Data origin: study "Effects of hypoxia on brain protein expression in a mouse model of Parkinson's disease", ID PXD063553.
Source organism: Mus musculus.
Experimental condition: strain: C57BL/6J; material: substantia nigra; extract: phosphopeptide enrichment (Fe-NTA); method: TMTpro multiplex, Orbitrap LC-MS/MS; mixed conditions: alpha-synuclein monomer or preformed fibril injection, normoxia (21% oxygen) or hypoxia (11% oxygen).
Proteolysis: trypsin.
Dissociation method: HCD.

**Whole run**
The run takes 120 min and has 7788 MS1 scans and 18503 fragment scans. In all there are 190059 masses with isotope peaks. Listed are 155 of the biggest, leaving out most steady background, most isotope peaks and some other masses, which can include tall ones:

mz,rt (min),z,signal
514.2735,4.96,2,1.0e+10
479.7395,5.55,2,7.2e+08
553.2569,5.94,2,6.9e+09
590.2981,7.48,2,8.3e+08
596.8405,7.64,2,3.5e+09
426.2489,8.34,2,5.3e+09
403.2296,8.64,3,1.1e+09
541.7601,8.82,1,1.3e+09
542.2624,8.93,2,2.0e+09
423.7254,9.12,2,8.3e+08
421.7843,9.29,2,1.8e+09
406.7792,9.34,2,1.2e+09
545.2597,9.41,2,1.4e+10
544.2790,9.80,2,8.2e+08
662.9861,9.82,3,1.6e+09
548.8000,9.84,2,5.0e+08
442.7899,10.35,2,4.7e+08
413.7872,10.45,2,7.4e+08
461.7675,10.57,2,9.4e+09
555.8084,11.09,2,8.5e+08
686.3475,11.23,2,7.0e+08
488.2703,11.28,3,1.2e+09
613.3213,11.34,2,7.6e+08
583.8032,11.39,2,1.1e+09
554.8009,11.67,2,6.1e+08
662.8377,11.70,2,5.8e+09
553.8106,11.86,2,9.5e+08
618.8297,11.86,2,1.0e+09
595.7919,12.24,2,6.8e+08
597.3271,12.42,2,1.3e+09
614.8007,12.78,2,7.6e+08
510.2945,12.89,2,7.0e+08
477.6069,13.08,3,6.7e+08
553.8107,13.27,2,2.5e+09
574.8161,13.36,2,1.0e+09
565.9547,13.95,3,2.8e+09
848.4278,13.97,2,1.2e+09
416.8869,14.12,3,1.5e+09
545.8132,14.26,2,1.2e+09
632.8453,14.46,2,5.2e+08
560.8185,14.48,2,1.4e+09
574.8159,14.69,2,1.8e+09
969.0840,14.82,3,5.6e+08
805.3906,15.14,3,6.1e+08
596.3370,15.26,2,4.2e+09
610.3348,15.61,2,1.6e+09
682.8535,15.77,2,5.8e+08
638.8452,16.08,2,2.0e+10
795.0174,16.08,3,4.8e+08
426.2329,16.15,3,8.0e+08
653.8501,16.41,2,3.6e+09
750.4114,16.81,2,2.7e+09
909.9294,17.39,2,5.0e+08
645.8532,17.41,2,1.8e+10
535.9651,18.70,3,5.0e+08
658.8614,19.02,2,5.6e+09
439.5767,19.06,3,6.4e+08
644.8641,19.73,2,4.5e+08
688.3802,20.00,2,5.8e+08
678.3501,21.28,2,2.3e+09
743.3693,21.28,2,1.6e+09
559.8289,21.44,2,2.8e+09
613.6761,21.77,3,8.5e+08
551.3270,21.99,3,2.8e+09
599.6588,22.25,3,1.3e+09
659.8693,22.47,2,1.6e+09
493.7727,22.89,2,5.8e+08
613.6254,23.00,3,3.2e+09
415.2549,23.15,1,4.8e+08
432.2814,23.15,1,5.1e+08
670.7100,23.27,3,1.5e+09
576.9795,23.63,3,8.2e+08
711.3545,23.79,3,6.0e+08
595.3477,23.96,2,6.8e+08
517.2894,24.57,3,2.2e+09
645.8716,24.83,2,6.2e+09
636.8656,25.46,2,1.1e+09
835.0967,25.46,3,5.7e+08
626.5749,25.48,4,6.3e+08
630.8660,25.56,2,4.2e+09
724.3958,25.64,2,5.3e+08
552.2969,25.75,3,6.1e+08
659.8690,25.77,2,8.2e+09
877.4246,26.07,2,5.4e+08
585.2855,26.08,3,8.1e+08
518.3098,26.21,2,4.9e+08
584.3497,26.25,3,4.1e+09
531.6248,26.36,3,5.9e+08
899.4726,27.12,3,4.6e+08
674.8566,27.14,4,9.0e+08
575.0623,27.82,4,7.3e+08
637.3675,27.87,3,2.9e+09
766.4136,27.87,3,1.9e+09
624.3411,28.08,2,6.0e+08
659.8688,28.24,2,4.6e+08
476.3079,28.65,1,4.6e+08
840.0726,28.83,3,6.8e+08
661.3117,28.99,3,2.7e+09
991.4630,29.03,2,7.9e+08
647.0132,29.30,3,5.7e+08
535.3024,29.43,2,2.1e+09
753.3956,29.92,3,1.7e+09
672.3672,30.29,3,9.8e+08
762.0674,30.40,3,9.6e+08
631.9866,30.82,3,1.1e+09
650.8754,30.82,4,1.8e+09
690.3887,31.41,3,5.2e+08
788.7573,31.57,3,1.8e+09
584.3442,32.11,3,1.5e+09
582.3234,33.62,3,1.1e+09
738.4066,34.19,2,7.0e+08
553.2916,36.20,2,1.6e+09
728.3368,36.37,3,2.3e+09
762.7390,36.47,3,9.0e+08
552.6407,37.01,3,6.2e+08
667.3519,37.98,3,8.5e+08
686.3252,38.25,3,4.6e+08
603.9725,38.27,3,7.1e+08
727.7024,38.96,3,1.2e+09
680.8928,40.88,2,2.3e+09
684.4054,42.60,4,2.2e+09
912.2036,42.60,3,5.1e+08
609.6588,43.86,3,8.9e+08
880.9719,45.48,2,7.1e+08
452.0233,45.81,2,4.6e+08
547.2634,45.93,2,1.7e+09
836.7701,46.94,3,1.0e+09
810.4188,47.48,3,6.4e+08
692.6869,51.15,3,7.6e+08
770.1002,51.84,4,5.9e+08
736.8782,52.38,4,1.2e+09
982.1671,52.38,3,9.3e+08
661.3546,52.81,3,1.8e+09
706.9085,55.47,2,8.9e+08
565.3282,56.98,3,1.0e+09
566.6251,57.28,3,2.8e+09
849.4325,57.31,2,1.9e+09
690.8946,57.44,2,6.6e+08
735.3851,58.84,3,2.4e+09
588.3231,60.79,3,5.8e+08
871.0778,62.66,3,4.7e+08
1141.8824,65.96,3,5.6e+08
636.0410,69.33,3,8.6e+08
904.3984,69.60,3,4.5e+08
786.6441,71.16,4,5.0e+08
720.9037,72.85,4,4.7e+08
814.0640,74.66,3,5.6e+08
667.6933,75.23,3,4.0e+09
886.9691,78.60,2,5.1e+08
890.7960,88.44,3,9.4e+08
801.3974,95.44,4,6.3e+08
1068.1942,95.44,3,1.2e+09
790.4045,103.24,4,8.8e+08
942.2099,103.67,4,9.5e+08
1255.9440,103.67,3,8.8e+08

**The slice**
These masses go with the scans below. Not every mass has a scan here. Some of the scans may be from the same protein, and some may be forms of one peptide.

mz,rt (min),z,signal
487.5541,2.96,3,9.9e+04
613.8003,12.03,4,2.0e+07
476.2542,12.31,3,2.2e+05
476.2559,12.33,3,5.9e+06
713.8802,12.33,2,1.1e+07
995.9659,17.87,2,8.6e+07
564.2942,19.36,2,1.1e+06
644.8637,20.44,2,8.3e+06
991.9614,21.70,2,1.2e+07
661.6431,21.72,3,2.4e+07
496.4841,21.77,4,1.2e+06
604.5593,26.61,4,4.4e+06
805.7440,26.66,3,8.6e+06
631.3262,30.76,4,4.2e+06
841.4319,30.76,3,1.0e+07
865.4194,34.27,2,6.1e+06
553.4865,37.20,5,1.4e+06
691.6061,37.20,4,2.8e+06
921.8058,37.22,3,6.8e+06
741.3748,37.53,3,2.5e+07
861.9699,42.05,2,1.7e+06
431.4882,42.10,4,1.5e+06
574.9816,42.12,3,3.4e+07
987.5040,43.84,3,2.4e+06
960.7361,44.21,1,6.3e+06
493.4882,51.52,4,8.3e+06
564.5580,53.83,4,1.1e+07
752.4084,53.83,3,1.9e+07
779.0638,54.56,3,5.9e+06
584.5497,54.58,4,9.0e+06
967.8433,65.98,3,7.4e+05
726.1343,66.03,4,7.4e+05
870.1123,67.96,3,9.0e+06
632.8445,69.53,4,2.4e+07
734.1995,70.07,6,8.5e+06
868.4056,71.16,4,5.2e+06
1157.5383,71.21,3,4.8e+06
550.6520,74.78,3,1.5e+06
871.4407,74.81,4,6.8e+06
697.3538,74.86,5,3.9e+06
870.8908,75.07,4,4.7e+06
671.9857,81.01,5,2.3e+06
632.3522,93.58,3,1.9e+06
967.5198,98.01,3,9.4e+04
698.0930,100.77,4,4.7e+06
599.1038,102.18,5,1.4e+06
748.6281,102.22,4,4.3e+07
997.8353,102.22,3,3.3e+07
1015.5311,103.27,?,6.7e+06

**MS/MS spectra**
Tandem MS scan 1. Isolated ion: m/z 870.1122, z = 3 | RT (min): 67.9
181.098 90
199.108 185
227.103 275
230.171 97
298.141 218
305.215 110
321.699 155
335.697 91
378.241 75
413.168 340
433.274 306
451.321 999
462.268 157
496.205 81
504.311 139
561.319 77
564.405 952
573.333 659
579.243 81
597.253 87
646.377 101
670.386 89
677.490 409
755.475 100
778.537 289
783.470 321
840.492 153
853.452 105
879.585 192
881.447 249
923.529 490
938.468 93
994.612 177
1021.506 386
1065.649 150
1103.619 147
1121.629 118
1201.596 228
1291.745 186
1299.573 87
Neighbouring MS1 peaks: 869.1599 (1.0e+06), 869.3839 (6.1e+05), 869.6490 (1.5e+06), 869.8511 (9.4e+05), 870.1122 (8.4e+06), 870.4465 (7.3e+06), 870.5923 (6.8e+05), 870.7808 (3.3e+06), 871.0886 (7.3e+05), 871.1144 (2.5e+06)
Fragment matches: 181.10 -> internal PT-18, 199.11 -> internal PT, 227.10 -> internal PE, 298.14 -> internal PEA, 305.22 -> intact tag, 413.17 -> internal PEAD, 433.27 -> b1, 451.32 -> y1, 504.31 -> b2, 564.41 -> y2, 573.33 -> b3-98, 646.38 -> y9^2+, 670.39 -> b4-98, 677.49 -> y3, 778.54 -> y4, 783.47 -> b5-98, 840.49 -> b6-98, 853.45 -> a5, 879.59 -> y5, 881.45 -> b5, 938.47 -> b6, 994.61 -> y6, 1021.51 -> b7-98, 1065.65 -> y7, 1291.75 -> y9, 1299.57 -> b9-18
Rank 1: [TMTpro]-QAS[Phospho]PLGT[Phospho]PTPEADTTLLK[TMTpro] (fairly confident, 95%)

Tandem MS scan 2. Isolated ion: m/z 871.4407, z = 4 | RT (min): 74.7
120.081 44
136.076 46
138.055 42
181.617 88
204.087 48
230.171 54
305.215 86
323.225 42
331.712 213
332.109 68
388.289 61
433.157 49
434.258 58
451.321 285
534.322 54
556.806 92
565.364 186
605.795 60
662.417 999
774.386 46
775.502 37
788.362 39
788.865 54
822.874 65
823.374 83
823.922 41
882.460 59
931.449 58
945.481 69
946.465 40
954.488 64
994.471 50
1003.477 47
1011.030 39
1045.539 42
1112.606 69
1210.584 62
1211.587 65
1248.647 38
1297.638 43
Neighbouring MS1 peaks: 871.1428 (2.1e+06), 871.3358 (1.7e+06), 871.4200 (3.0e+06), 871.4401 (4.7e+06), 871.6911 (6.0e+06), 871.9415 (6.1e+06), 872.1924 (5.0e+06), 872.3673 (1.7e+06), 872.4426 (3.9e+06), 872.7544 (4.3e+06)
Fragment matches: 305.22 -> intact tag, 331.71 -> y3^2+, 332.11 -> internal SED, 433.16 -> internal TSED, 434.26 -> b1, 451.32 -> y1, 565.36 -> y2, 605.80 -> b8-98^2+, 662.42 -> y3, 775.50 -> y4, 788.36 -> b11^2+, 788.87 -> b11^2+ isotope, 822.87 -> b12-18^2+, 823.37 -> b12-18^2+ isotope, 1210.58 -> b8-98, 1211.59 -> b8-98 isotope
Rank 1: [TMTpro]-EVS[Phospho]SRPST[Phospho]PGLSVVSGISATSEDIPNK[TMTpro] (doubtful, 20%); or [TMTpro]-EVSS[Phospho]RPST[Phospho]PGLSVVSGISATSEDIPNK[TMTpro] (doubtful, 15%); or [TMTpro]-EVS[Phospho]S[Phospho]RPSTPGLSVVSGISATSEDIPNK[TMTpro] (doubtful, 15%); or [TMTpro]-EVS[Phospho]SRPS[Phospho]TPGLSVVSGISATSEDIPNK[TMTpro] (doubtful, 10%)
The fragments leave the site open.

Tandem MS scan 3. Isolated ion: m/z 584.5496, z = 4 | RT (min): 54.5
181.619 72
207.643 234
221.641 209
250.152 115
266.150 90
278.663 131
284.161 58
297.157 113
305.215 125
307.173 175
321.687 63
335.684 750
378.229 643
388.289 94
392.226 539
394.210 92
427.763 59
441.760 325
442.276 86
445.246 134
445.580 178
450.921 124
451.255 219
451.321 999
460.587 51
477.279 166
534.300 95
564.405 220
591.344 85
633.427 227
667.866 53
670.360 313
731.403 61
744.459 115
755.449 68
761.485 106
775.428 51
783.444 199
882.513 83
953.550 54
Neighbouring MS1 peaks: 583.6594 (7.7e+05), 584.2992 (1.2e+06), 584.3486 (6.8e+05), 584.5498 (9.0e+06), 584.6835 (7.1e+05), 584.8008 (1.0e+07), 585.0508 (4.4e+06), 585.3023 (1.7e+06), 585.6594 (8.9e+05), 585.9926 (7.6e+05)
Fragment matches: 221.64 -> b1^2+, 250.15 -> b2^2+, 278.66 -> b3^2+, 305.22 -> intact tag, 307.17 -> b4^2+, 335.68 -> b5^2+, 392.23 -> b6^2+, 441.76 -> b7^2+, 442.28 -> b1, 451.32 -> y1, 477.28 -> b8^2+, 534.30 -> b9^2+, 564.41 -> y2, 633.43 -> y3-98, 670.36 -> b5, 731.40 -> y3, 755.45 -> a6, 761.49 -> y4-98, 783.44 -> b6, 882.51 -> b7, 953.55 -> b8
Rank 1: [TMTpro]-HGGGGIVANLS[Phospho]EQS[Phospho]LK[TMTpro] (confident, 99%)

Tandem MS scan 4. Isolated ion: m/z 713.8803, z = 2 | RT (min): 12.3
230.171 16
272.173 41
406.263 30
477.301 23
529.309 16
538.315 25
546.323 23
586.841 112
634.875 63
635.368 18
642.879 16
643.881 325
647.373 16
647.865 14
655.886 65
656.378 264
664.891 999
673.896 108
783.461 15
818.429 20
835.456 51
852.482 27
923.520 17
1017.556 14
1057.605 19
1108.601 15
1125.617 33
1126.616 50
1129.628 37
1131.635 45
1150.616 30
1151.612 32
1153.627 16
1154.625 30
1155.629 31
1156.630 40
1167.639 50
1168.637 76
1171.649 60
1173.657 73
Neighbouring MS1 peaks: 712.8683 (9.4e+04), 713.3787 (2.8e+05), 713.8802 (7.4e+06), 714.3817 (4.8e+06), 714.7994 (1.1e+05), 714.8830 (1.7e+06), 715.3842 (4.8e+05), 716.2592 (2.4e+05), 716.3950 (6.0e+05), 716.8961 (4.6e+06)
Fragment matches: 272.17 -> y2, 406.26 -> b1, 477.30 -> b2, 529.31 -> b7-98^2+, 546.32 -> b3-98, 664.89 -> prec-98^2+, 783.46 -> y6, 852.48 -> y7-98, 923.52 -> y8-98, 1057.61 -> b7-98
Rank 1: [TMTpro]-TAS[Phospho]LNQRPR (confident, 99%)

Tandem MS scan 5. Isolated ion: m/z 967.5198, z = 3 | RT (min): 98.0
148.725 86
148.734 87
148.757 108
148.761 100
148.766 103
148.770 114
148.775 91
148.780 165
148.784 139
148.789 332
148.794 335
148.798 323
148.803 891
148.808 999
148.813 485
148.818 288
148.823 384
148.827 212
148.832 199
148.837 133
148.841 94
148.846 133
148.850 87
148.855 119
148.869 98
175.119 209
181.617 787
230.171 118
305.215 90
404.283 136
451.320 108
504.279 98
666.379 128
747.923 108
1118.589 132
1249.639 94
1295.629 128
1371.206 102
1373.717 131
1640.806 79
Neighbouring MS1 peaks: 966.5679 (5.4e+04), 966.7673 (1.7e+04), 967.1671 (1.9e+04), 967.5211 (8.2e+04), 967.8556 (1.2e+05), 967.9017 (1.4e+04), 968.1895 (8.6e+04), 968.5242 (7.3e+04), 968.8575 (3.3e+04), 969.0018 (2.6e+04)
Fragment matches: 175.12 -> y1, 305.22 -> intact tag, 404.28 -> b1, 504.28 -> y4, 666.38 -> b3
Rank 1: [TMTpro]-VFDK[TMTpro]YMTISGFQIEETIDR (fairly confident, 90%)

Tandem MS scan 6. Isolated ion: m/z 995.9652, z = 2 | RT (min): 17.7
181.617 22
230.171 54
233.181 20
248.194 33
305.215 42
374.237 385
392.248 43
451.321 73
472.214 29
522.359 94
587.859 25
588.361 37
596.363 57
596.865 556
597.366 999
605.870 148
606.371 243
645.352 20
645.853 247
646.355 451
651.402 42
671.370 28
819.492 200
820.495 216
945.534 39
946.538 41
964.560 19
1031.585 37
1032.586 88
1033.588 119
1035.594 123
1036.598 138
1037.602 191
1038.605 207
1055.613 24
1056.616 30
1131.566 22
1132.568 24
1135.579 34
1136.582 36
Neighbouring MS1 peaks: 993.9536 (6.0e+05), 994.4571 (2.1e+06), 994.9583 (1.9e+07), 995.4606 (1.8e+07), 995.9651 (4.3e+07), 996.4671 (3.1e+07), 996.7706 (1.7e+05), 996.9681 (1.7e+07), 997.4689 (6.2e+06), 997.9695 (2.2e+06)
Fragment matches: nothing assigned
Rank 1: unidentified

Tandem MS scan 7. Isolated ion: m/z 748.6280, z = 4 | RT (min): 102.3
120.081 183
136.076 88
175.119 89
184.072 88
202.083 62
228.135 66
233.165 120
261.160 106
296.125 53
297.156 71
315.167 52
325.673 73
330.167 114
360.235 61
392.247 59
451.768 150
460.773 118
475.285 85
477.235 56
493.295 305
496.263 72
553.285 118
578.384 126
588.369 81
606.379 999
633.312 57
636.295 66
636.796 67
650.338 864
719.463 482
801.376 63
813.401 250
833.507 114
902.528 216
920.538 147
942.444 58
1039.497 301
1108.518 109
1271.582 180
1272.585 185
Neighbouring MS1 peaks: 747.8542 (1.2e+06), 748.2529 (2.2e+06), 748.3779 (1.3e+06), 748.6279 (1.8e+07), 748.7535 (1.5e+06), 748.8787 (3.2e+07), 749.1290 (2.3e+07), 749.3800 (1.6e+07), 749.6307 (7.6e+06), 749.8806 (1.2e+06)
Fragment matches: 120.08 -> F immonium, 136.08 -> Y immonium, 175.12 -> y1, 184.07 -> internal NS-18, 202.08 -> internal NS, 228.14 -> internal IN, 233.17 -> internal LF-28, 261.16 -> internal LF, 297.16 -> internal INS-18, 315.17 -> internal INS, 325.67 -> y6^2+, 330.17 -> internal LTD, 392.25 -> b1, 475.29 -> b2-18, 477.24 -> internal FLTD, 493.30 -> b2, 496.26 -> y4, 553.29 -> y5, 578.38 -> a3, 588.37 -> b3-18, 606.38 -> b3, 633.31 -> y6-17, 636.30 -> y11-98^2+, 636.80 -> y11-98^2+ isotope, 650.34 -> y6, 719.46 -> b4, 813.40 -> y7, 833.51 -> b5, 902.53 -> b6-18, 920.54 -> b6, 942.44 -> y8, 1039.50 -> y9, 1108.52 -> y10-98, 1271.58 -> y11-98, 1272.59 -> y11-98 isotope
Rank 1: [TMTpro]-STLINSLFLTDLYS[Phospho]PEYPGPSHR (confident, 99%)

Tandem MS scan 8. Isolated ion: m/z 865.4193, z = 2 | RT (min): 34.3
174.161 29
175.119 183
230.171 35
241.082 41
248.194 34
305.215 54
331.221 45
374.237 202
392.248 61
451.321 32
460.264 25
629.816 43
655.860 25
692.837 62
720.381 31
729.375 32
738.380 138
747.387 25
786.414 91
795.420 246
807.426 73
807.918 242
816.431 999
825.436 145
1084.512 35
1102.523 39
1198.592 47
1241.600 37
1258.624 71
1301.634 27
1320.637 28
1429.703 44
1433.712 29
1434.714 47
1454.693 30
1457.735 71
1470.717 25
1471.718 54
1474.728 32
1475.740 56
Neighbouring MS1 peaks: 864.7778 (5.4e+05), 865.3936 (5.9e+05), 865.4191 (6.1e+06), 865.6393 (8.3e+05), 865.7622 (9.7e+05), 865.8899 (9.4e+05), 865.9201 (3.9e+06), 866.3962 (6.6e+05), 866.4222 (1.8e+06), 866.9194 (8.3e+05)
Fragment matches: 175.12 -> y1, 305.22 -> intact tag, 331.22 -> y2, 460.26 -> y3, 629.82 -> y10^2+, 729.38 -> b10-98^2+, 816.43 -> prec-98^2+, 1241.60 -> y10-17, 1258.62 -> y10, 1301.63 -> b9-98, 1457.74 -> b10-98
Rank 1: [TMTpro]-S[Phospho]PLAQMEEERR (fairly confident, 90%)

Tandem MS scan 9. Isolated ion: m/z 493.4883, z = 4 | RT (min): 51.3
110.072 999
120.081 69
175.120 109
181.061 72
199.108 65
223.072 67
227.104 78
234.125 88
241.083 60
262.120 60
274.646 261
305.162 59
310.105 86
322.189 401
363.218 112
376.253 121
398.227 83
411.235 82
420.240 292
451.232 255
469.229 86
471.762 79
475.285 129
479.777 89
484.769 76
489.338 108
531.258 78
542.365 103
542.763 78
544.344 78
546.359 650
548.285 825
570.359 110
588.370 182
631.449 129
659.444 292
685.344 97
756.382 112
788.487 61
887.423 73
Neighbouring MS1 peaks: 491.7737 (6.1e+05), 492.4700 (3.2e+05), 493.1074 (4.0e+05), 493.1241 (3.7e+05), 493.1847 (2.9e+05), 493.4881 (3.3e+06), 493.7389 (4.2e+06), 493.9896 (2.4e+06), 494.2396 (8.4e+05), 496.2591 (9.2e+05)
Fragment matches: 110.07 -> H immonium, 120.08 -> F immonium, 175.12 -> y1, 199.11 -> internal PE-28, 227.10 -> internal PE, 234.13 -> internal NF-28, 262.12 -> internal NF, 274.65 -> y4^2+, 305.16 -> y2-17, 322.19 -> y2, 363.22 -> b4-98^2+, 420.24 -> b5-98^2+, 451.23 -> y3, 469.23 -> b5^2+, 475.29 -> b2-98, 531.26 -> y4-17, 542.76 -> b6^2+, 548.29 -> y4, 588.37 -> b3-98, 685.34 -> y5, 756.38 -> y6, 887.42 -> y7
Rank 1: [TMTpro]-T[Phospho]SIHNFMAHPEFR (tentative, 50%); or [TMTpro]-TS[Phospho]IHNFMAHPEFR (tentative, 45%)
The fragments leave the site open.

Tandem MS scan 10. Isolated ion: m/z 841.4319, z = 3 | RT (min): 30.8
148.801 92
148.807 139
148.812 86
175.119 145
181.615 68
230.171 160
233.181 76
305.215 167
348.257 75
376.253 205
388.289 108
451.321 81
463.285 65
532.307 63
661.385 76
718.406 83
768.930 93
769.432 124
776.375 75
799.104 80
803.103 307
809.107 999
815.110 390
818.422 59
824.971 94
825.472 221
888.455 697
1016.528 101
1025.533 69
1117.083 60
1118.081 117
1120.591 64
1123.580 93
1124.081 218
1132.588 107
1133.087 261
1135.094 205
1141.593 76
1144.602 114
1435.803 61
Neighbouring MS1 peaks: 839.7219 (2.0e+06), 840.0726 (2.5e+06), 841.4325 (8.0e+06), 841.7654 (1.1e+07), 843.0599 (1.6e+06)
Fragment matches: 175.12 -> y1, 305.22 -> intact tag, 348.26 -> a1, 376.25 -> b1, 463.29 -> b2, 532.31 -> b3-98, 768.93 -> b9-98^2+, 769.43 -> b9-98^2+ isotope, 776.38 -> b5-98, 824.97 -> y14^2+, 888.46 -> y10
Rank 1: [TMTpro]-ASS[Phospho]EDTLNK[TMTpro]PGSASSGVAR (fairly confident, 85%)

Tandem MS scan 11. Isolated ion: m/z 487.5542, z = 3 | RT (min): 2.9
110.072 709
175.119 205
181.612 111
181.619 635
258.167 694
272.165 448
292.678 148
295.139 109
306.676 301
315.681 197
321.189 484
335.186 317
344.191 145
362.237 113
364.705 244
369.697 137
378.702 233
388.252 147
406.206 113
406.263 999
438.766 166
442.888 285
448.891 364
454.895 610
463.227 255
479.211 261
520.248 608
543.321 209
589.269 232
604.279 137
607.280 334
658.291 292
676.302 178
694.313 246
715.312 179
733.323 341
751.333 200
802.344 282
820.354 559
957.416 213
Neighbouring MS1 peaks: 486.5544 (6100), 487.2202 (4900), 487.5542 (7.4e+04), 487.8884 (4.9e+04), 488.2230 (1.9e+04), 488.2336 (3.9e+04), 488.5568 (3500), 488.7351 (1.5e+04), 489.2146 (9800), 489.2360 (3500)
Fragment matches: 110.07 -> H immonium, 175.12 -> y1, 272.17 -> b2^2+, 295.14 -> y7-18^2+, 306.68 -> b3-98^2+, 335.19 -> b4-98^2+, 378.70 -> b5-98^2+, 406.21 -> y4, 406.26 -> b1, 454.90 -> prec-98^3+, 463.23 -> y5, 479.21 -> y11-98^2+, 520.25 -> y6, 543.32 -> b2, 589.27 -> y7-18, 607.28 -> y7, 676.30 -> y8-18, 694.31 -> y8, 733.32 -> y9-18, 751.33 -> y9, 820.35 -> y10-98, 957.42 -> y11-98
Rank 1: [TMTpro]-THS[Phospho]GSSGGSGSR (leaning, 80%); or [TMTpro]-THSGS[Phospho]SGGSGSR (doubtful, 15%)
The fragments leave the site open.

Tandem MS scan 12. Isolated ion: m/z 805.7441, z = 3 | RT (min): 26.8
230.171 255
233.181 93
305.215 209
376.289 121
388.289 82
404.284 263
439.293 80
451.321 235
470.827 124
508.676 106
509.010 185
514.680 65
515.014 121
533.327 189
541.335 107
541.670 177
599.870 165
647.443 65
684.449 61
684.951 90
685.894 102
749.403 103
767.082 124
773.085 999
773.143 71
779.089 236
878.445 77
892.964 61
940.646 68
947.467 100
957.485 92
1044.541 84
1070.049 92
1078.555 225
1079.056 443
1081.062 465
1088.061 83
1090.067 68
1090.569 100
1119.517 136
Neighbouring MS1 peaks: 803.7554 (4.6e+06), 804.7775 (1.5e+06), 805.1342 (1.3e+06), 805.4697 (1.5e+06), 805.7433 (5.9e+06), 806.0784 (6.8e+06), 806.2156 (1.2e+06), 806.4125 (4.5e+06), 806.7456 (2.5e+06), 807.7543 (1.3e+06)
Fragment matches: 305.22 -> intact tag, 376.29 -> a1, 404.28 -> b1, 451.32 -> y1, 470.83 -> y3^2+, 533.33 -> b2, 599.87 -> y5^2+, 685.89 -> y7^2+, 749.40 -> b4, 773.09 -> prec-98^3+, 878.45 -> b5, 892.96 -> y11-98^2+, 940.65 -> y3, 947.47 -> b6-98, 957.49 -> y12-98^2+, 1119.52 -> b8-98
Rank 1: [TMTpro]-VESEES[Phospho]GDEEGK[TMTpro]K[TMTpro] (confident, 99%)

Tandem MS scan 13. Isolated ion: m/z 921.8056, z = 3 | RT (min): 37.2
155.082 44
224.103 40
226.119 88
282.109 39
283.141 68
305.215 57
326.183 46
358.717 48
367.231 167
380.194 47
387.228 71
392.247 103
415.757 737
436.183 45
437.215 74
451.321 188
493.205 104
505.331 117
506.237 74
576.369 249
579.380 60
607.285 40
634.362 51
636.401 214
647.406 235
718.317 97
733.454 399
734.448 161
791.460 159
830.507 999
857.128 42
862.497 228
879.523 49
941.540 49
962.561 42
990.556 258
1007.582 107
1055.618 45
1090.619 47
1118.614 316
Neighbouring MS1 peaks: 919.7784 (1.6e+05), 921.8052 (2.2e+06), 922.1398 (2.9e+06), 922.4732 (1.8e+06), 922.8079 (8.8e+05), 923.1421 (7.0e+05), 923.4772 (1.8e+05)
Fragment matches: 155.08 -> internal PG, 226.12 -> internal QP, 283.14 -> internal GPQ, 305.22 -> intact tag, 358.72 -> y4-17^2+, 367.23 -> y4^2+, 380.19 -> internal GPQP, 392.25 -> b1, 415.76 -> y5^2+, 437.22 -> internal PGGPQ, 451.32 -> y1, 505.33 -> b2, 576.37 -> b3, 579.38 -> y2, 636.40 -> y3, 647.41 -> b4, 733.45 -> y4, 791.46 -> b6, 830.51 -> y5, 862.50 -> b7, 941.54 -> y6-17, 962.56 -> a8, 990.56 -> b8, 1055.62 -> y7, 1090.62 -> a9, 1118.61 -> b9
Rank 1: [TMTpro]-SLAASGAQQPDS[Phospho]PGGPQPPGQK[TMTpro] (confident, 99%)

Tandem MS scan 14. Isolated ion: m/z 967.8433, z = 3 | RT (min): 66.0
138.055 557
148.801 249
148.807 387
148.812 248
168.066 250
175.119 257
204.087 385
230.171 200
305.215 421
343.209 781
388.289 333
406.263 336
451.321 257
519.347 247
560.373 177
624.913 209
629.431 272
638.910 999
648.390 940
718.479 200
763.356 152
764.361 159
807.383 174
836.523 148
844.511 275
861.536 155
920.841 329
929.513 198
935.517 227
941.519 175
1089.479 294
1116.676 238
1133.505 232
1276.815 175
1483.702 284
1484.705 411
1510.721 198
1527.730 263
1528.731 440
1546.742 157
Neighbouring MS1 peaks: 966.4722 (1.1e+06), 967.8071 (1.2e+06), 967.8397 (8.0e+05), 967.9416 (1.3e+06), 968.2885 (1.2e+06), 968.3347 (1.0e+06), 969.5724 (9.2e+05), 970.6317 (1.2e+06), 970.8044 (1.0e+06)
Fragment matches: 175.12 -> y1, 305.22 -> intact tag, 343.21 -> y3, 406.26 -> b1, 519.35 -> b2, 629.43 -> internal PVK[TMTpro], 638.91 -> b6^2+, 648.39 -> b3, 764.36 -> y14-98^2+, 807.38 -> y7-98, 844.51 -> b5, 1133.51 -> y10-98, 1276.82 -> b6, 1527.73 -> y14-98, 1528.73 -> y14-98 isotope
Rank 1: [TMTpro]-TLEPVK[TMTpro]PPTVPNDYMTS[Phospho]PAR (fairly confident, 85%); or [TMTpro]-TLEPVK[TMTpro]PPTVPNDYMT[Phospho]SPAR (doubtful, 5%)
The fragments leave the site open.

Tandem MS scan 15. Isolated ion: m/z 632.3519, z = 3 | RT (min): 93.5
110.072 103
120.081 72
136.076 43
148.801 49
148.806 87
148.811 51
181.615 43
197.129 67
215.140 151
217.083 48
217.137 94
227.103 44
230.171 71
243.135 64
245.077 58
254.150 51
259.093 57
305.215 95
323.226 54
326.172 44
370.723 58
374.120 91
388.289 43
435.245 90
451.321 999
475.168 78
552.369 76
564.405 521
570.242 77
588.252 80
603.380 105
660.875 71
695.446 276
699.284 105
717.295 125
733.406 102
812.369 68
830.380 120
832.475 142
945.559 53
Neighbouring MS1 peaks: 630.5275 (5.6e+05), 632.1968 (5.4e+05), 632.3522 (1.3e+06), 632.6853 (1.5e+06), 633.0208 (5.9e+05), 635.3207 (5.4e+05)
Fragment matches: 215.14 -> a2, 217.08 -> internal TD, 243.14 -> b2, 245.08 -> internal DE, 259.09 -> internal EE, 305.22 -> intact tag, 326.17 -> b3-18, 374.12 -> internal DEE, 451.32 -> y1, 475.17 -> internal TDEE, 564.41 -> y2, 570.24 -> b5-18, 588.25 -> b5, 695.45 -> y3, 699.28 -> b6-18, 717.30 -> b6, 812.37 -> b7-18, 830.38 -> b7
Rank 1: ELTDEEILASVMIK[TMTpro] (confident, 99%)

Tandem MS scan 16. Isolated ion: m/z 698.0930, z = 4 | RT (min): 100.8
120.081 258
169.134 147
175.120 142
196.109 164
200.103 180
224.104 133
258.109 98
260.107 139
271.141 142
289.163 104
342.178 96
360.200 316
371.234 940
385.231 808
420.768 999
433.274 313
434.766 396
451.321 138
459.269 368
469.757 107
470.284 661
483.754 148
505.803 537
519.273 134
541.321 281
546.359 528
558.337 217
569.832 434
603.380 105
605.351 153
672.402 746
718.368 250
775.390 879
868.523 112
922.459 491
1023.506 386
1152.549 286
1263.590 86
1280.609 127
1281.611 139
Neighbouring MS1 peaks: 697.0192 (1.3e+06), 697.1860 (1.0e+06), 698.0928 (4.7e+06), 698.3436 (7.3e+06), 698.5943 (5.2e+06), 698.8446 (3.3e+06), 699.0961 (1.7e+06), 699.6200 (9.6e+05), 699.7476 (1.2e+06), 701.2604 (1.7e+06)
Fragment matches: 120.08 -> F immonium, 175.12 -> y1, 200.10 -> internal AAG, 258.11 -> internal QE, 260.11 -> internal MQ, 271.14 -> internal AAAG, 289.16 -> y2, 360.20 -> y3, 433.27 -> b2, 459.27 -> y4, 546.36 -> b3, 558.34 -> y5, 603.38 -> b4, 672.40 -> b5-98, 718.37 -> y6, 775.39 -> y7, 868.52 -> b7-98, 922.46 -> y8, 1023.51 -> y9, 1152.55 -> y10, 1263.59 -> y11-17, 1280.61 -> y11, 1281.61 -> y11 isotope
Rank 1: [TMTpro]-GALGS[Phospho]PVAAAGAAMQETFGC[Carbamidomethyl]VVANR (confident, 99%)

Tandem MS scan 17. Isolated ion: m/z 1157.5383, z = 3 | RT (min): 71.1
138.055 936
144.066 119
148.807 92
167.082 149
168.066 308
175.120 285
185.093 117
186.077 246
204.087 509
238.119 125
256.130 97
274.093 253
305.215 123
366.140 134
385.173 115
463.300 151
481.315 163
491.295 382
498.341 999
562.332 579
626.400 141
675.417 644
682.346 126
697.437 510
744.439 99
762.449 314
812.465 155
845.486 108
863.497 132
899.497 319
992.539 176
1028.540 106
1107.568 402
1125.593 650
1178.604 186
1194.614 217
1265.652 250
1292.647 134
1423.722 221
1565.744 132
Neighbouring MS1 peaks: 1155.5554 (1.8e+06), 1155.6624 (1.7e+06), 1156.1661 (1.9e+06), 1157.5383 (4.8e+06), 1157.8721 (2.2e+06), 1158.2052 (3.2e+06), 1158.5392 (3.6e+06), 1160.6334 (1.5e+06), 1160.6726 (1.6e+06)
Fragment matches: 167.08 -> internal PS-18, 175.12 -> y1, 185.09 -> internal PS, 238.12 -> internal PSA-18, 256.13 -> internal PSA, 305.22 -> intact tag, 385.17 -> internal PSAE, 463.30 -> a1, 481.32 -> y4-17, 491.30 -> b1, 498.34 -> y4, 562.33 -> b2, 626.40 -> y5, 675.42 -> b3, 697.44 -> y6, 744.44 -> b4-18, 762.45 -> b4, 812.47 -> y7, 845.49 -> b5-18, 863.50 -> b5, 899.50 -> y8, 992.54 -> b6, 1028.54 -> y9, 1107.57 -> b7, 1125.59 -> y10, 1178.60 -> b8, 1194.61 -> y11-98, 1265.65 -> y12-98, 1292.65 -> b9, 1423.72 -> y14-98, 1565.74 -> b12
Rank 1: [TMTpro]-WALSTEDANASDPSAEGTAS[Phospho]PESDAQPLIR (confident, 99%)

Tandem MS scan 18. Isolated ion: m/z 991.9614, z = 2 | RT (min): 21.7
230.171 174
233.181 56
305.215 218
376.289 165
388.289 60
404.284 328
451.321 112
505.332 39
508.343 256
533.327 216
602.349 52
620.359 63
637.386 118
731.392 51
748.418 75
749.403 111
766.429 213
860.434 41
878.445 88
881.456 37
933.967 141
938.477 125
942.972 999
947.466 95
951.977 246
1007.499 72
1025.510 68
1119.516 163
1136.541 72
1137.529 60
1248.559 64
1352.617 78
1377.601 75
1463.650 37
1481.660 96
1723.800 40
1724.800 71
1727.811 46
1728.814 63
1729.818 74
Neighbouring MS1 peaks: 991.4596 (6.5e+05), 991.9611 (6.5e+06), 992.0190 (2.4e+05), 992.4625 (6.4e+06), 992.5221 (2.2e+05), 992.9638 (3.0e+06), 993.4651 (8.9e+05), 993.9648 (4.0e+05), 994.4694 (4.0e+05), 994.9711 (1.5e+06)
Compared with scan 12, this peptide measures about 432.30 Da lighter. Recurring here: scan 12's b1, b2, b4, b5 and y1. Shifted by that mass: that scan's y3 to 508.34 (y2 here).
Fragment matches: 305.22 -> intact tag, 376.29 -> a1, 404.28 -> b1, 451.32 -> y1, 505.33 -> a2, 508.34 -> y2, 533.33 -> b2, 602.35 -> b3-18, 620.36 -> b3, 637.39 -> y3, 731.39 -> b4-18, 748.42 -> y4-18, 749.40 -> b4, 766.43 -> y4, 860.43 -> b5-18, 878.45 -> b5, 881.46 -> y5, 938.48 -> y6, 942.97 -> prec-98^2+, 947.47 -> b6-98, 1007.50 -> y7-98, 1119.52 -> b8-98, 1136.54 -> y8-98, 1248.56 -> b9-98, 1352.62 -> y10-98, 1377.60 -> b10-98, 1481.66 -> y11-98
Rank 1: [TMTpro]-VESEES[Phospho]GDEEGK[TMTpro] (confident, 98%)

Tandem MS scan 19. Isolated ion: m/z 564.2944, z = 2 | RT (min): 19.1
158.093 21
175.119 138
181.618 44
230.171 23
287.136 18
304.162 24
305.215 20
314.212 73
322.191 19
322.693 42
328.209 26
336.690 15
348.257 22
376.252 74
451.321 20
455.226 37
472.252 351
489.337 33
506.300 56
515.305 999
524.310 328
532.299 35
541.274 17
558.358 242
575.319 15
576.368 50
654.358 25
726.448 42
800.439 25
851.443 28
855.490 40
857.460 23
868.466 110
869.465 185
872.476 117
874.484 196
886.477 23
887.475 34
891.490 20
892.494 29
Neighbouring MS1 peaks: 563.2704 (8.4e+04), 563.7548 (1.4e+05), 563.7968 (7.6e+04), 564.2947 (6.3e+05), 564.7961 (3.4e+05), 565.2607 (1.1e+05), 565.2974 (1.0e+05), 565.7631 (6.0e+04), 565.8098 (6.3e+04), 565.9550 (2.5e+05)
Fragment matches: 158.09 -> y1-17, 175.12 -> y1, 287.14 -> y2-17, 304.16 -> y2, 305.22 -> intact tag, 348.26 -> a1, 376.25 -> b1, 455.23 -> y4-17, 472.25 -> y4, 489.34 -> b2, 515.31 -> prec-98^2+, 541.27 -> y5-98, 558.36 -> b3-98, 654.36 -> y6-98, 726.45 -> b5-98, 855.49 -> b6-98
Rank 1: [TMTpro]-ALS[Phospho]PAER (confident, 99%)

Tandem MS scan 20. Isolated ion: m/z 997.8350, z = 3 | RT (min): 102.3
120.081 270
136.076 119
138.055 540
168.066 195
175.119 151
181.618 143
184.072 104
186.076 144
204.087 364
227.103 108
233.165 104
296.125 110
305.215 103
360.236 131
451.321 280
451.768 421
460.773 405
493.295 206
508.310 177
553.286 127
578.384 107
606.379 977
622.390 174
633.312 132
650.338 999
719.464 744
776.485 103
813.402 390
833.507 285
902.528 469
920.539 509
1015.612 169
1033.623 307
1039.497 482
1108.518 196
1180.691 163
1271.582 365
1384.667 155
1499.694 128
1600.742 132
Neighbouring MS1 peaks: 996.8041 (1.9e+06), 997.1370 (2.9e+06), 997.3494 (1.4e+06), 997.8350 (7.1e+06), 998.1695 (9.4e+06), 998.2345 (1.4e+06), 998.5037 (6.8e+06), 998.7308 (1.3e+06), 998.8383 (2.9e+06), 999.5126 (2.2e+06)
Same neutral mass as scan 7, at another charge and at about the same time. Shared peaks include scan 7's b4, b5, b6, y1, y5, y6, y7 and y9.
Fragment matches: 120.08 -> F immonium, 136.08 -> Y immonium, 175.12 -> y1, 227.10 -> internal PE, 305.22 -> intact tag, 493.30 -> b2, 553.29 -> y5, 578.38 -> a3, 606.38 -> b3, 633.31 -> y6-17, 650.34 -> y6, 719.46 -> b4, 813.40 -> y7, 833.51 -> b5, 902.53 -> b6-18, 920.54 -> b6, 1015.61 -> b7-18, 1033.62 -> b7, 1039.50 -> y9, 1108.52 -> y10-98, 1180.69 -> b8, 1271.58 -> y11-98, 1384.67 -> y12-98, 1499.69 -> y13-98, 1600.74 -> y14-98
Rank 1: [TMTpro]-STLINSLFLTDLYS[Phospho]PEYPGPSHR (confident, 99%)

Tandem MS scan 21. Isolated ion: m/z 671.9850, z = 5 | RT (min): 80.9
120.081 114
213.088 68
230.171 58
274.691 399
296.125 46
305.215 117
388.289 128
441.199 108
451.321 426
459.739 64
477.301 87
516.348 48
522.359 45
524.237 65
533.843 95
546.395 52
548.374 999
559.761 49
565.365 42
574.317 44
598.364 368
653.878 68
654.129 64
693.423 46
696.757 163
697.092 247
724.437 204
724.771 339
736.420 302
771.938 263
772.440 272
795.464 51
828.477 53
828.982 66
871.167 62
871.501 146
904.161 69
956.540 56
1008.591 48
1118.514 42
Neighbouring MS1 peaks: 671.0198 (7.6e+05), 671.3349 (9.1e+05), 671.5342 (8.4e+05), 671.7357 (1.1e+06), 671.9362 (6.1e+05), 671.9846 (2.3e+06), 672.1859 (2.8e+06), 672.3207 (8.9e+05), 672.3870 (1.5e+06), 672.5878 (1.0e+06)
Fragment matches: 120.08 -> F immonium, 213.09 -> internal PD, 274.69 -> y2^2+, 305.22 -> intact tag, 441.20 -> internal PDLD, 451.32 -> y1, 477.30 -> b3^2+, 533.84 -> b4^2+, 546.40 -> internal LK[TMTpro], 548.37 -> y2, 598.36 -> b5^2+, 696.76 -> b10^3+, 697.09 -> b10^3+ isotope, 736.42 -> b7^2+, 771.94 -> b8^2+, 772.44 -> b8^2+ isotope, 828.48 -> b9^2+, 828.98 -> b9^2+ isotope
Rank 1: [TMTpro]-K[TMTpro]SELEFEALK[TMTpro]T[Phospho]PDLDVPK[TMTpro] (confident, 99%)

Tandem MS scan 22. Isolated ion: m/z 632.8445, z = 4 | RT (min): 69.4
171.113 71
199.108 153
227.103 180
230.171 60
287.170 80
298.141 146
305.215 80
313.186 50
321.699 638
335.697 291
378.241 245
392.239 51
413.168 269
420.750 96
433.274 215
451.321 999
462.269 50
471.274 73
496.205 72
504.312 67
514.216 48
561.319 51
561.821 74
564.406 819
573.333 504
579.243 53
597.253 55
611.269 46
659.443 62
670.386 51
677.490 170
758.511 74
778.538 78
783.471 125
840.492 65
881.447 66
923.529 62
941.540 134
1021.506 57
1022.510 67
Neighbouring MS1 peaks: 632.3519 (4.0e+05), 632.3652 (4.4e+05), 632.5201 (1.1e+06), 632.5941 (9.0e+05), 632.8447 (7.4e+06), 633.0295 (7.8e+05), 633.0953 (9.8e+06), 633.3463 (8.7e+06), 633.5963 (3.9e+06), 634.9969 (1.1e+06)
Against scan 1, the neutral mass is about 79.97 Da lighter. Shared peaks include that scan's b1, b2, b5, y1, y2, y3 and y4.
Fragment matches: 171.11 -> internal LG, 199.11 -> internal TP, 227.10 -> internal PE, 298.14 -> internal PEA, 305.22 -> intact tag, 413.17 -> internal PEAD, 433.27 -> b1, 451.32 -> y1, 504.31 -> b2, 514.22 -> internal PEADT, 564.41 -> y2, 573.33 -> b3-98, 611.27 -> internal PTPEAD, 670.39 -> b4-98, 677.49 -> y3, 778.54 -> y4, 783.47 -> b5-98, 840.49 -> b6-98, 881.45 -> b5, 941.54 -> b7-98, 1021.51 -> b7-18, 1022.51 -> b7-18 isotope
Rank 1: [TMTpro]-QAS[Phospho]PLGTPTPEADTTLLK[TMTpro] (confident, 99%)

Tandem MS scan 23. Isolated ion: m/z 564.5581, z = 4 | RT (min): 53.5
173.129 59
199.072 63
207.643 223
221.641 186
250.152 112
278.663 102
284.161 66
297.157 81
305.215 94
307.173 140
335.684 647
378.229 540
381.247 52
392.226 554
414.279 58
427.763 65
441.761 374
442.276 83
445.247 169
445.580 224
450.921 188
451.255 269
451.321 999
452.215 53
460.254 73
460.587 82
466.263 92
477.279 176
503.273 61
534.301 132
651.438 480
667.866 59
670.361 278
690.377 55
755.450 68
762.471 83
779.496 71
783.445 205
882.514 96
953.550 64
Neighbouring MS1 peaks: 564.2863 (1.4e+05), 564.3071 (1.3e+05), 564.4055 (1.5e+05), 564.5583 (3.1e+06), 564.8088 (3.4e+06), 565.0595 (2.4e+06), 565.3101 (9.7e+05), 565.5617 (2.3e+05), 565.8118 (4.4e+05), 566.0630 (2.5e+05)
Against scan 3, the neutral mass is about 79.97 Da lighter. Recurring here: scan 3's b6, b6^2+, b7, b7^2+, b8, b8^2+, b9^2+ and y1. Moved by the same mass: that scan's y3 to 651.44.
Fragment matches: 221.64 -> b1^2+, 250.15 -> b2^2+, 278.66 -> b3^2+, 305.22 -> intact tag, 307.17 -> b4^2+, 335.68 -> b5^2+, 381.25 -> y4-18^2+, 392.23 -> b6^2+, 414.28 -> a1, 441.76 -> b7^2+, 442.28 -> b1, 451.32 -> y1, 477.28 -> b8^2+, 534.30 -> b9^2+, 651.44 -> y3, 670.36 -> b5, 755.45 -> a6, 762.47 -> y4-17, 779.50 -> y4, 783.45 -> b6, 882.51 -> b7, 953.55 -> b8
Rank 1: [TMTpro]-HGGGGIVANLS[Phospho]EQSLK[TMTpro] (confident, 99%)

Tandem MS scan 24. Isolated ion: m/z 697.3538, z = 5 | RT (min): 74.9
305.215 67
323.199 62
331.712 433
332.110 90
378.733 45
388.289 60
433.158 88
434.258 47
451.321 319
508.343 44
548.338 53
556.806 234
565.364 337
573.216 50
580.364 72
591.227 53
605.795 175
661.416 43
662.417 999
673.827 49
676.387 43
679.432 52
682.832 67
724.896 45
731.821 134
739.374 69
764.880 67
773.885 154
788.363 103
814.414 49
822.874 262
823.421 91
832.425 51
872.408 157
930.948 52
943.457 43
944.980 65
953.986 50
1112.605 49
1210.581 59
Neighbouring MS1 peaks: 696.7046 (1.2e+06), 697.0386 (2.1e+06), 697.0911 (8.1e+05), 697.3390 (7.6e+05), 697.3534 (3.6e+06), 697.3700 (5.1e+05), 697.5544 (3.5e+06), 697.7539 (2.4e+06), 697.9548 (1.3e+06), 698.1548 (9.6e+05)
Fragment matches: 305.22 -> intact tag, 323.20 -> y3-17^2+, 331.71 -> y3^2+, 332.11 -> internal SED, 433.16 -> internal TSED, 434.26 -> b1, 451.32 -> y1, 548.34 -> y2-17, 565.36 -> y2, 605.80 -> b8-98^2+, 662.42 -> y3, 682.83 -> b10-98^2+, 731.82 -> b10^2+, 739.37 -> b11-98^2+, 788.36 -> b11^2+, 822.87 -> b12-18^2+, 832.43 -> b13-98^2+, 872.41 -> b13-18^2+, 930.95 -> b14^2+, 943.46 -> b5, 953.99 -> b16-98^2+, 1210.58 -> b8-98
Rank 1: [TMTpro]-EVS[Phospho]SRPST[Phospho]PGLSVVSGISATSEDIPNK[TMTpro] (doubtful, 30%); or [TMTpro]-EVS[Phospho]SRPS[Phospho]TPGLSVVSGISATSEDIPNK[TMTpro] (doubtful, 20%); or [TMTpro]-EVSS[Phospho]RPST[Phospho]PGLSVVSGISATSEDIPNK[TMTpro] (doubtful, 20%); or [TMTpro]-EVSS[Phospho]RPS[Phospho]TPGLSVVSGISATSEDIPNK[TMTpro] (doubtful, 15%)
The fragments leave the site open.

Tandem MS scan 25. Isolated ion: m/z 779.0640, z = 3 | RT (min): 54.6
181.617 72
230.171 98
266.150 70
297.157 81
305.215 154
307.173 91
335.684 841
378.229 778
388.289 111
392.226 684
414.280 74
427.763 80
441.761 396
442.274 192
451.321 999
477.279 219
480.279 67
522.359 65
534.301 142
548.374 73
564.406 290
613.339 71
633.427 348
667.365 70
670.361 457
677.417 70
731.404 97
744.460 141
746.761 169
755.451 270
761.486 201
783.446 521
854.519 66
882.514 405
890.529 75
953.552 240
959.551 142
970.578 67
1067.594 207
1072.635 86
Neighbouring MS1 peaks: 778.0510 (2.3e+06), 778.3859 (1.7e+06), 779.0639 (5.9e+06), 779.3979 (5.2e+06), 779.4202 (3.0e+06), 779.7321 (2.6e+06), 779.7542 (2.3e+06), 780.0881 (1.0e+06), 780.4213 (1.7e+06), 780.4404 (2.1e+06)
Same neutral mass as scan 3, at another charge and at about the same time. Shared peaks include scan 3's b7, b7^2+, b8, b8^2+, b9^2+, y1, y2 and y3.
Fragment matches: 305.22 -> intact tag, 307.17 -> b4^2+, 335.68 -> b5^2+, 392.23 -> b6^2+, 414.28 -> a1, 441.76 -> b7^2+, 442.27 -> b1, 451.32 -> y1, 477.28 -> b8^2+, 534.30 -> b9^2+, 564.41 -> y2, 613.34 -> b4, 633.43 -> y3-98, 670.36 -> b5, 731.40 -> y3, 755.45 -> a6, 761.49 -> y4-98, 783.45 -> b6, 854.52 -> a7, 882.51 -> b7, 890.53 -> y5-98, 953.55 -> b8, 1067.59 -> b9
Rank 1: [TMTpro]-HGGGGIVANLS[Phospho]EQS[Phospho]LK[TMTpro] (confident, 99%)

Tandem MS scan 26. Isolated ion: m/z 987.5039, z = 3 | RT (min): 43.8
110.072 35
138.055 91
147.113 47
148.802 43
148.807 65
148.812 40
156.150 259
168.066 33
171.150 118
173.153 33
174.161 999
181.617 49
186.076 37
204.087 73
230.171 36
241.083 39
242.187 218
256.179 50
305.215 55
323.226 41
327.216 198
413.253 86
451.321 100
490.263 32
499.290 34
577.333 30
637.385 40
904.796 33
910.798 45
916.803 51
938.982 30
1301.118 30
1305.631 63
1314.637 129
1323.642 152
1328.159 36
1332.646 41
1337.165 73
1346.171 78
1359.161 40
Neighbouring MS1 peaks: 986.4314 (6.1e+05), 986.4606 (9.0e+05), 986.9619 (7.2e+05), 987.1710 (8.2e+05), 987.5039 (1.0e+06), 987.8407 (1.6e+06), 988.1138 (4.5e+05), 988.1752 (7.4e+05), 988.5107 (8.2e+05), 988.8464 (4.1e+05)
Fragment matches: nothing assigned
Rank 1: unassigned

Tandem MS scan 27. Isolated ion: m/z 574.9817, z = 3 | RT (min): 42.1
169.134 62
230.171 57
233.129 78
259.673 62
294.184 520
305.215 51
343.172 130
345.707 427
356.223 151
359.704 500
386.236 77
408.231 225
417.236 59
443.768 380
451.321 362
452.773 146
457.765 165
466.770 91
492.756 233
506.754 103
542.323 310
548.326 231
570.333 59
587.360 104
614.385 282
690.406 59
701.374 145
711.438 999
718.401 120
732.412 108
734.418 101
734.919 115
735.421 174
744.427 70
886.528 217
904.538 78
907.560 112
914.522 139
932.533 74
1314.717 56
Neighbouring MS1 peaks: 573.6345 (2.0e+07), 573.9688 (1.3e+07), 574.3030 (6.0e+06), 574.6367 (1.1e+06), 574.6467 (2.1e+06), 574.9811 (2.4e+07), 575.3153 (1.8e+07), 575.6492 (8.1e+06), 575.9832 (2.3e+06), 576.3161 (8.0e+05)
Fragment matches: 259.67 -> b2^2+, 294.18 -> b3-98^2+, 305.22 -> intact tag, 343.17 -> b3^2+, 356.22 -> y3^2+, 359.70 -> b4-98^2+, 408.23 -> b5-98^2+, 451.32 -> y1, 457.77 -> b6-98^2+, 506.75 -> b6^2+, 542.32 -> prec-98^3+, 587.36 -> b3-98, 614.39 -> y2, 711.44 -> y3, 718.40 -> b4-98, 907.56 -> y5, 914.52 -> b6-98
Rank 1: [TMTpro]-RGS[Phospho]MPVPYK[TMTpro] (confident, 99%)

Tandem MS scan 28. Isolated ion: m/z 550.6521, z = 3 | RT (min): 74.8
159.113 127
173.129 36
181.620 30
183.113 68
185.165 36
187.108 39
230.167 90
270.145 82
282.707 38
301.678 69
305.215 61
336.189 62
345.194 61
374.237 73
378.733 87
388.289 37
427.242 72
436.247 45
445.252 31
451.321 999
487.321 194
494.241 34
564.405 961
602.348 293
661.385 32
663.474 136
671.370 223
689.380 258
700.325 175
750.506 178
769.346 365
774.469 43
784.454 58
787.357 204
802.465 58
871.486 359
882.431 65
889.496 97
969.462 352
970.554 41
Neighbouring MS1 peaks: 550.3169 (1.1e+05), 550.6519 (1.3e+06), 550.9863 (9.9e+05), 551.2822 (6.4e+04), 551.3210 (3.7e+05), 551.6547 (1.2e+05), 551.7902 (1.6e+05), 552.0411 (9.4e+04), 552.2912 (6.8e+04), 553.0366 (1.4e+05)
Fragment matches: 159.11 -> internal SV-28, 187.11 -> internal SV, 282.71 -> y2^2+, 305.22 -> intact tag, 451.32 -> y1, 487.32 -> b2-98, 564.41 -> y2, 602.35 -> b3-98, 663.47 -> y3, 689.38 -> b4-98, 700.33 -> b3, 750.51 -> y4, 769.35 -> b4-18, 787.36 -> b4, 802.47 -> b5-98, 882.43 -> b5-18, 889.50 -> b6-98, 969.46 -> b6-18
Rank 1: [TMTpro]-S[Phospho]IDSLSVLK[TMTpro] (confident, 99%)

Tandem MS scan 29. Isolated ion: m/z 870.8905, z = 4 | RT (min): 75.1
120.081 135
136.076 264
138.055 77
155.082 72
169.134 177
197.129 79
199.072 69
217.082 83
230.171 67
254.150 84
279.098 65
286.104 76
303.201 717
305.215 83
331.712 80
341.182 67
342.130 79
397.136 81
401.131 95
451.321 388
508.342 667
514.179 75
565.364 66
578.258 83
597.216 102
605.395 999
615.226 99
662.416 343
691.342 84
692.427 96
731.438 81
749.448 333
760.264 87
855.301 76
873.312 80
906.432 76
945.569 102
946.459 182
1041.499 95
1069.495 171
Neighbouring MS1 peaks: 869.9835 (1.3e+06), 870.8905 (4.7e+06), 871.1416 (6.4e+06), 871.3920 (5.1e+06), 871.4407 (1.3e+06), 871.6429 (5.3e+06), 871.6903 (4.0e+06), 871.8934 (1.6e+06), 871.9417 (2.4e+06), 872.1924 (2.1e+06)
Fragment matches: 120.08 -> F immonium, 136.08 -> Y immonium, 155.08 -> internal PG, 169.13 -> internal PV-28, 197.13 -> internal PV, 199.07 -> internal SE-18, 217.08 -> internal SE, 254.15 -> internal PVG, 279.10 -> internal YD, 303.20 -> y3^2+, 305.22 -> intact tag, 341.18 -> internal PVGS, 342.13 -> internal PED, 451.32 -> y1, 508.34 -> y2, 514.18 -> b5-98, 578.26 -> internal PEDVH, 605.40 -> y3, 615.23 -> b6-98, 691.34 -> internal PEDVHL, 692.43 -> y4, 731.44 -> y5-18, 749.45 -> y5, 873.31 -> b8-98, 945.57 -> y7
Rank 1: [Acetyl]-ASES[Phospho]DTEEFYDAPEDVHLGTGYPVGSPGK[TMTpro] (tentative, 50%); or [Acetyl]-AS[Phospho]ESDTEEFYDAPEDVHLGTGYPVGSPGK[TMTpro] (doubtful, 30%); or [Acetyl]-ASESDT[Phospho]EEFYDAPEDVHLGTGYPVGSPGK[TMTpro] (doubtful, 5%)
The fragments leave the site open.

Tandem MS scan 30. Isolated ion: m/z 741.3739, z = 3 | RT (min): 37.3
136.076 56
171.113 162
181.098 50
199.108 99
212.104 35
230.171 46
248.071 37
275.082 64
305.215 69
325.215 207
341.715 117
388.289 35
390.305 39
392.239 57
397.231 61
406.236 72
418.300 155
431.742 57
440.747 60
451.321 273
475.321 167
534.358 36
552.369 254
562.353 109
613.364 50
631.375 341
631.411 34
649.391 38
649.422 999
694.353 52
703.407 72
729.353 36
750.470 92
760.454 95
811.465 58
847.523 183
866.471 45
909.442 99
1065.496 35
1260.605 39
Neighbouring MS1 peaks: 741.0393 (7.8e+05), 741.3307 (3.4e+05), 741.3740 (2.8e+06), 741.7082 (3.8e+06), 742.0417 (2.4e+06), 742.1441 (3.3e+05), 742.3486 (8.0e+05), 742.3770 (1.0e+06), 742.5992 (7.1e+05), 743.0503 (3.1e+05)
Fragment matches: 171.11 -> internal PT-28, 181.10 -> internal PT-18, 199.11 -> internal PT, 212.10 -> internal NP, 248.07 -> internal SC[Carbamidomethyl], 275.08 -> internal C[Carbamidomethyl]N, 305.22 -> intact tag, 325.22 -> y3^2+, 390.31 -> a1, 418.30 -> b1, 451.32 -> y1, 475.32 -> b2, 534.36 -> a3, 552.37 -> y2, 562.35 -> b3, 631.38 -> b4-98, 631.41 -> y3-18, 649.42 -> y3, 729.35 -> b4, 750.47 -> y4, 847.52 -> y5, 909.44 -> b6-18
Rank 1: [TMTpro]-LGSS[Phospho]PTSSC[Carbamidomethyl]NPTPTK[TMTpro] (fairly confident, 90%)

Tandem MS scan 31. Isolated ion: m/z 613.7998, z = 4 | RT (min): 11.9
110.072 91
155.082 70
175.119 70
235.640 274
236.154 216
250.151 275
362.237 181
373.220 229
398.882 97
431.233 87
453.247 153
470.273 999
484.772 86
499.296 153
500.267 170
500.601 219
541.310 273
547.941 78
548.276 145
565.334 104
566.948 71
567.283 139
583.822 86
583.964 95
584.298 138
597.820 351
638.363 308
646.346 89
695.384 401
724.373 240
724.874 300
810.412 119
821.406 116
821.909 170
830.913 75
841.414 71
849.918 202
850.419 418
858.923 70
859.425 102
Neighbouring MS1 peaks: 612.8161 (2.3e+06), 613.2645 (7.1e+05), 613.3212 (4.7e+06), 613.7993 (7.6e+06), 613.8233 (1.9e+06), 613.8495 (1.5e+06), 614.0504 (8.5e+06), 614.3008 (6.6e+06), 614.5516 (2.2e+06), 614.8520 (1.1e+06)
Fragment matches: 110.07 -> H immonium, 155.08 -> internal GP, 175.12 -> y1, 235.64 -> y4^2+, 250.15 -> b2^2+, 362.24 -> b1, 373.22 -> y3, 398.88 -> b9^3+, 431.23 -> b10^3+, 453.25 -> y4-17, 470.27 -> y4, 484.77 -> b7^2+, 499.30 -> b2, 541.31 -> y5, 597.82 -> b9^2+, 638.36 -> y6, 646.35 -> b10^2+, 695.38 -> y7, 724.37 -> b12-98^2+, 724.87 -> b12-98^2+ isotope, 810.41 -> y8, 858.92 -> b15-98^2+, 859.43 -> b15-98^2+ isotope
Rank 1: [TMTpro]-GHAGGQRPEPSS[Phospho]PDGPAPPTR (leaning, 80%); or [TMTpro]-GHAGGQRPEPS[Phospho]SPDGPAPPTR (doubtful, 15%)
The fragments leave the site open.

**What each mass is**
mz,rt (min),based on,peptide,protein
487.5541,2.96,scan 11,[TMTpro]-THS[Phospho]GSSGGSGSR (site uncertain),Abi1
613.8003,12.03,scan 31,[TMTpro]-GHAGGQRPEPSS[Phospho]PDGPAPPTR (site uncertain),Rem2
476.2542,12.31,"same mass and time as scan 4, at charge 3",[TMTpro]-TAS[Phospho]LNQRPR,Abi1
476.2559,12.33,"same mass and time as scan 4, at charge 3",[TMTpro]-TAS[Phospho]LNQRPR,Abi1
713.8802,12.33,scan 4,[TMTpro]-TAS[Phospho]LNQRPR,Abi1
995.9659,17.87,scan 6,not assigned,-
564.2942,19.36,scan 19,[TMTpro]-ALS[Phospho]PAER,Scrib
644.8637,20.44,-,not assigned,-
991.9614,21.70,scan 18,[TMTpro]-VESEES[Phospho]GDEEGK[TMTpro],Ppp1r7
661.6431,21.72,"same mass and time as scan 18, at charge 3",[TMTpro]-VESEES[Phospho]GDEEGK[TMTpro],Ppp1r7
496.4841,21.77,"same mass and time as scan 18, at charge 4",[TMTpro]-VESEES[Phospho]GDEEGK[TMTpro],Ppp1r7
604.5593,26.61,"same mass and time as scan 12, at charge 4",[TMTpro]-VESEES[Phospho]GDEEGK[TMTpro]K[TMTpro],Ppp1r7
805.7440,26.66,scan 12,[TMTpro]-VESEES[Phospho]GDEEGK[TMTpro]K[TMTpro],Ppp1r7
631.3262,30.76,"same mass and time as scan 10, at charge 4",[TMTpro]-ASS[Phospho]EDTLNK[TMTpro]PGSASSGVAR,Specc1
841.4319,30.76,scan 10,[TMTpro]-ASS[Phospho]EDTLNK[TMTpro]PGSASSGVAR,Specc1
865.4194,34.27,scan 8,[TMTpro]-S[Phospho]PLAQMEEERR,Septin7
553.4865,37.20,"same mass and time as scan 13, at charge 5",[TMTpro]-SLAASGAQQPDS[Phospho]PGGPQPPGQK[TMTpro],Habp4
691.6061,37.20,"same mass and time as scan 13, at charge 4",[TMTpro]-SLAASGAQQPDS[Phospho]PGGPQPPGQK[TMTpro],Habp4
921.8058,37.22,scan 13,[TMTpro]-SLAASGAQQPDS[Phospho]PGGPQPPGQK[TMTpro],Habp4
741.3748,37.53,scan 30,[TMTpro]-LGSS[Phospho]PTSSC[Carbamidomethyl]NPTPTK[TMTpro],Specc1
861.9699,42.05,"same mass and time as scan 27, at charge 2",[TMTpro]-RGS[Phospho]MPVPYK[TMTpro],Rem2
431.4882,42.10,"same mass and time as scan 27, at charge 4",[TMTpro]-RGS[Phospho]MPVPYK[TMTpro],Rem2
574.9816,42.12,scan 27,[TMTpro]-RGS[Phospho]MPVPYK[TMTpro],Rem2
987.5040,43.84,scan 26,not assigned,-
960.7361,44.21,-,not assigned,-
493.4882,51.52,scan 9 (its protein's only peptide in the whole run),[TMTpro]-T[Phospho]SIHNFMAHPEFR (site uncertain),Atp2b2 (rests on one peptide)
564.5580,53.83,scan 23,[TMTpro]-HGGGGIVANLS[Phospho]EQSLK[TMTpro],Ppp1r7
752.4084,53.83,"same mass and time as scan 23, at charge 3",[TMTpro]-HGGGGIVANLS[Phospho]EQSLK[TMTpro],Ppp1r7
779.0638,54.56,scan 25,[TMTpro]-HGGGGIVANLS[Phospho]EQS[Phospho]LK[TMTpro],Ppp1r7
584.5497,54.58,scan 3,[TMTpro]-HGGGGIVANLS[Phospho]EQS[Phospho]LK[TMTpro],Ppp1r7
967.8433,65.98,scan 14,[TMTpro]-TLEPVK[TMTpro]PPTVPNDYMTS[Phospho]PAR (site uncertain),Abi1
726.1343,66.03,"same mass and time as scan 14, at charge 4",[TMTpro]-TLEPVK[TMTpro]PPTVPNDYMTS[Phospho]PAR (site uncertain),Abi1
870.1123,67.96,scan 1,[TMTpro]-QAS[Phospho]PLGT[Phospho]PTPEADTTLLK[TMTpro],Rem2
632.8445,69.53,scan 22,[TMTpro]-QAS[Phospho]PLGTPTPEADTTLLK[TMTpro],Rem2
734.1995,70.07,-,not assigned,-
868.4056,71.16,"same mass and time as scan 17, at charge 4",[TMTpro]-WALSTEDANASDPSAEGTAS[Phospho]PESDAQPLIR,Specc1
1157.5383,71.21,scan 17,[TMTpro]-WALSTEDANASDPSAEGTAS[Phospho]PESDAQPLIR,Specc1
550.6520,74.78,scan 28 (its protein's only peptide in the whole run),[TMTpro]-S[Phospho]IDSLSVLK[TMTpro],Spata13 (rests on one peptide)
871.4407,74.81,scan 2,[TMTpro]-EVS[Phospho]SRPST[Phospho]PGLSVVSGISATSEDIPNK[TMTpro] (only a guess),"Gapvd1, if the peptide is right"
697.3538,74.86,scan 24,[TMTpro]-EVS[Phospho]SRPST[Phospho]PGLSVVSGISATSEDIPNK[TMTpro] (site uncertain),Gapvd1
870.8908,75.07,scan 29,[Acetyl]-ASES[Phospho]DTEEFYDAPEDVHLGTGYPVGSPGK[TMTpro] (site uncertain),Wdr44
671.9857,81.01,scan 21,[TMTpro]-K[TMTpro]SELEFEALK[TMTpro]T[Phospho]PDLDVPK[TMTpro],Wdr44
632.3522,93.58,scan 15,ELTDEEILASVMIK[TMTpro],Wdr44
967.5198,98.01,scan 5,[TMTpro]-VFDK[TMTpro]YMTISGFQIEETIDR,Anxa5
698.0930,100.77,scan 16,[TMTpro]-GALGS[Phospho]PVAAAGAAMQETFGC[Carbamidomethyl]VVANR,Habp4
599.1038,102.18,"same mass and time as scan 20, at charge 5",[TMTpro]-STLINSLFLTDLYS[Phospho]PEYPGPSHR,Septin7
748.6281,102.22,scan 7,[TMTpro]-STLINSLFLTDLYS[Phospho]PEYPGPSHR,Septin7
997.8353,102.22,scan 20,[TMTpro]-STLINSLFLTDLYS[Phospho]PEYPGPSHR,Septin7
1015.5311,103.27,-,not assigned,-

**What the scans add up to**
- Scans 1, 22, 27 and 31: 3 peptides of GTP-binding protein REM 2 (Rem2, Q8VEL9). These scans cover residues 25-42, 67-75 and 285-305 of its 341 residues.
- Scans 3, 12, 18, 23 and 25: 3 peptides of Protein phosphatase 1 regulatory subunit 7 (Ppp1r7, Q3UM45). These scans cover residues 22-50 of its 361 residues.
- Scans 4, 11 and 14: 3 peptides of Abl interactor 1 (Abi1, Q8CBW3). These scans cover residues 200-219 and 229-249 of its 481 residues.
- Scans 7, 8 and 20: 2 peptides of Septin-7 (Septin7, O55131). These scans cover residues 63-85 and 333-343 of its 436 residues.
- Scans 10, 17 and 30: 3 peptides of Cytospin-B (Specc1, Q5SXY1). These scans cover residues 53-71, 130-144 and 197-226 of its 1067 residues.
- Scans 13 and 16: 2 peptides of Intracellular hyaluronan-binding protein 4 (Habp4, Q9JKS5). These scans cover residues 3-27 and 97-118 of its 411 residues.
- Scans 15, 21 and 29: 3 peptides of WD repeat-containing protein 44 (Wdr44, Q6NVE8). These scans cover residues 2-30, 263-280 and 349-362 of its 915 residues.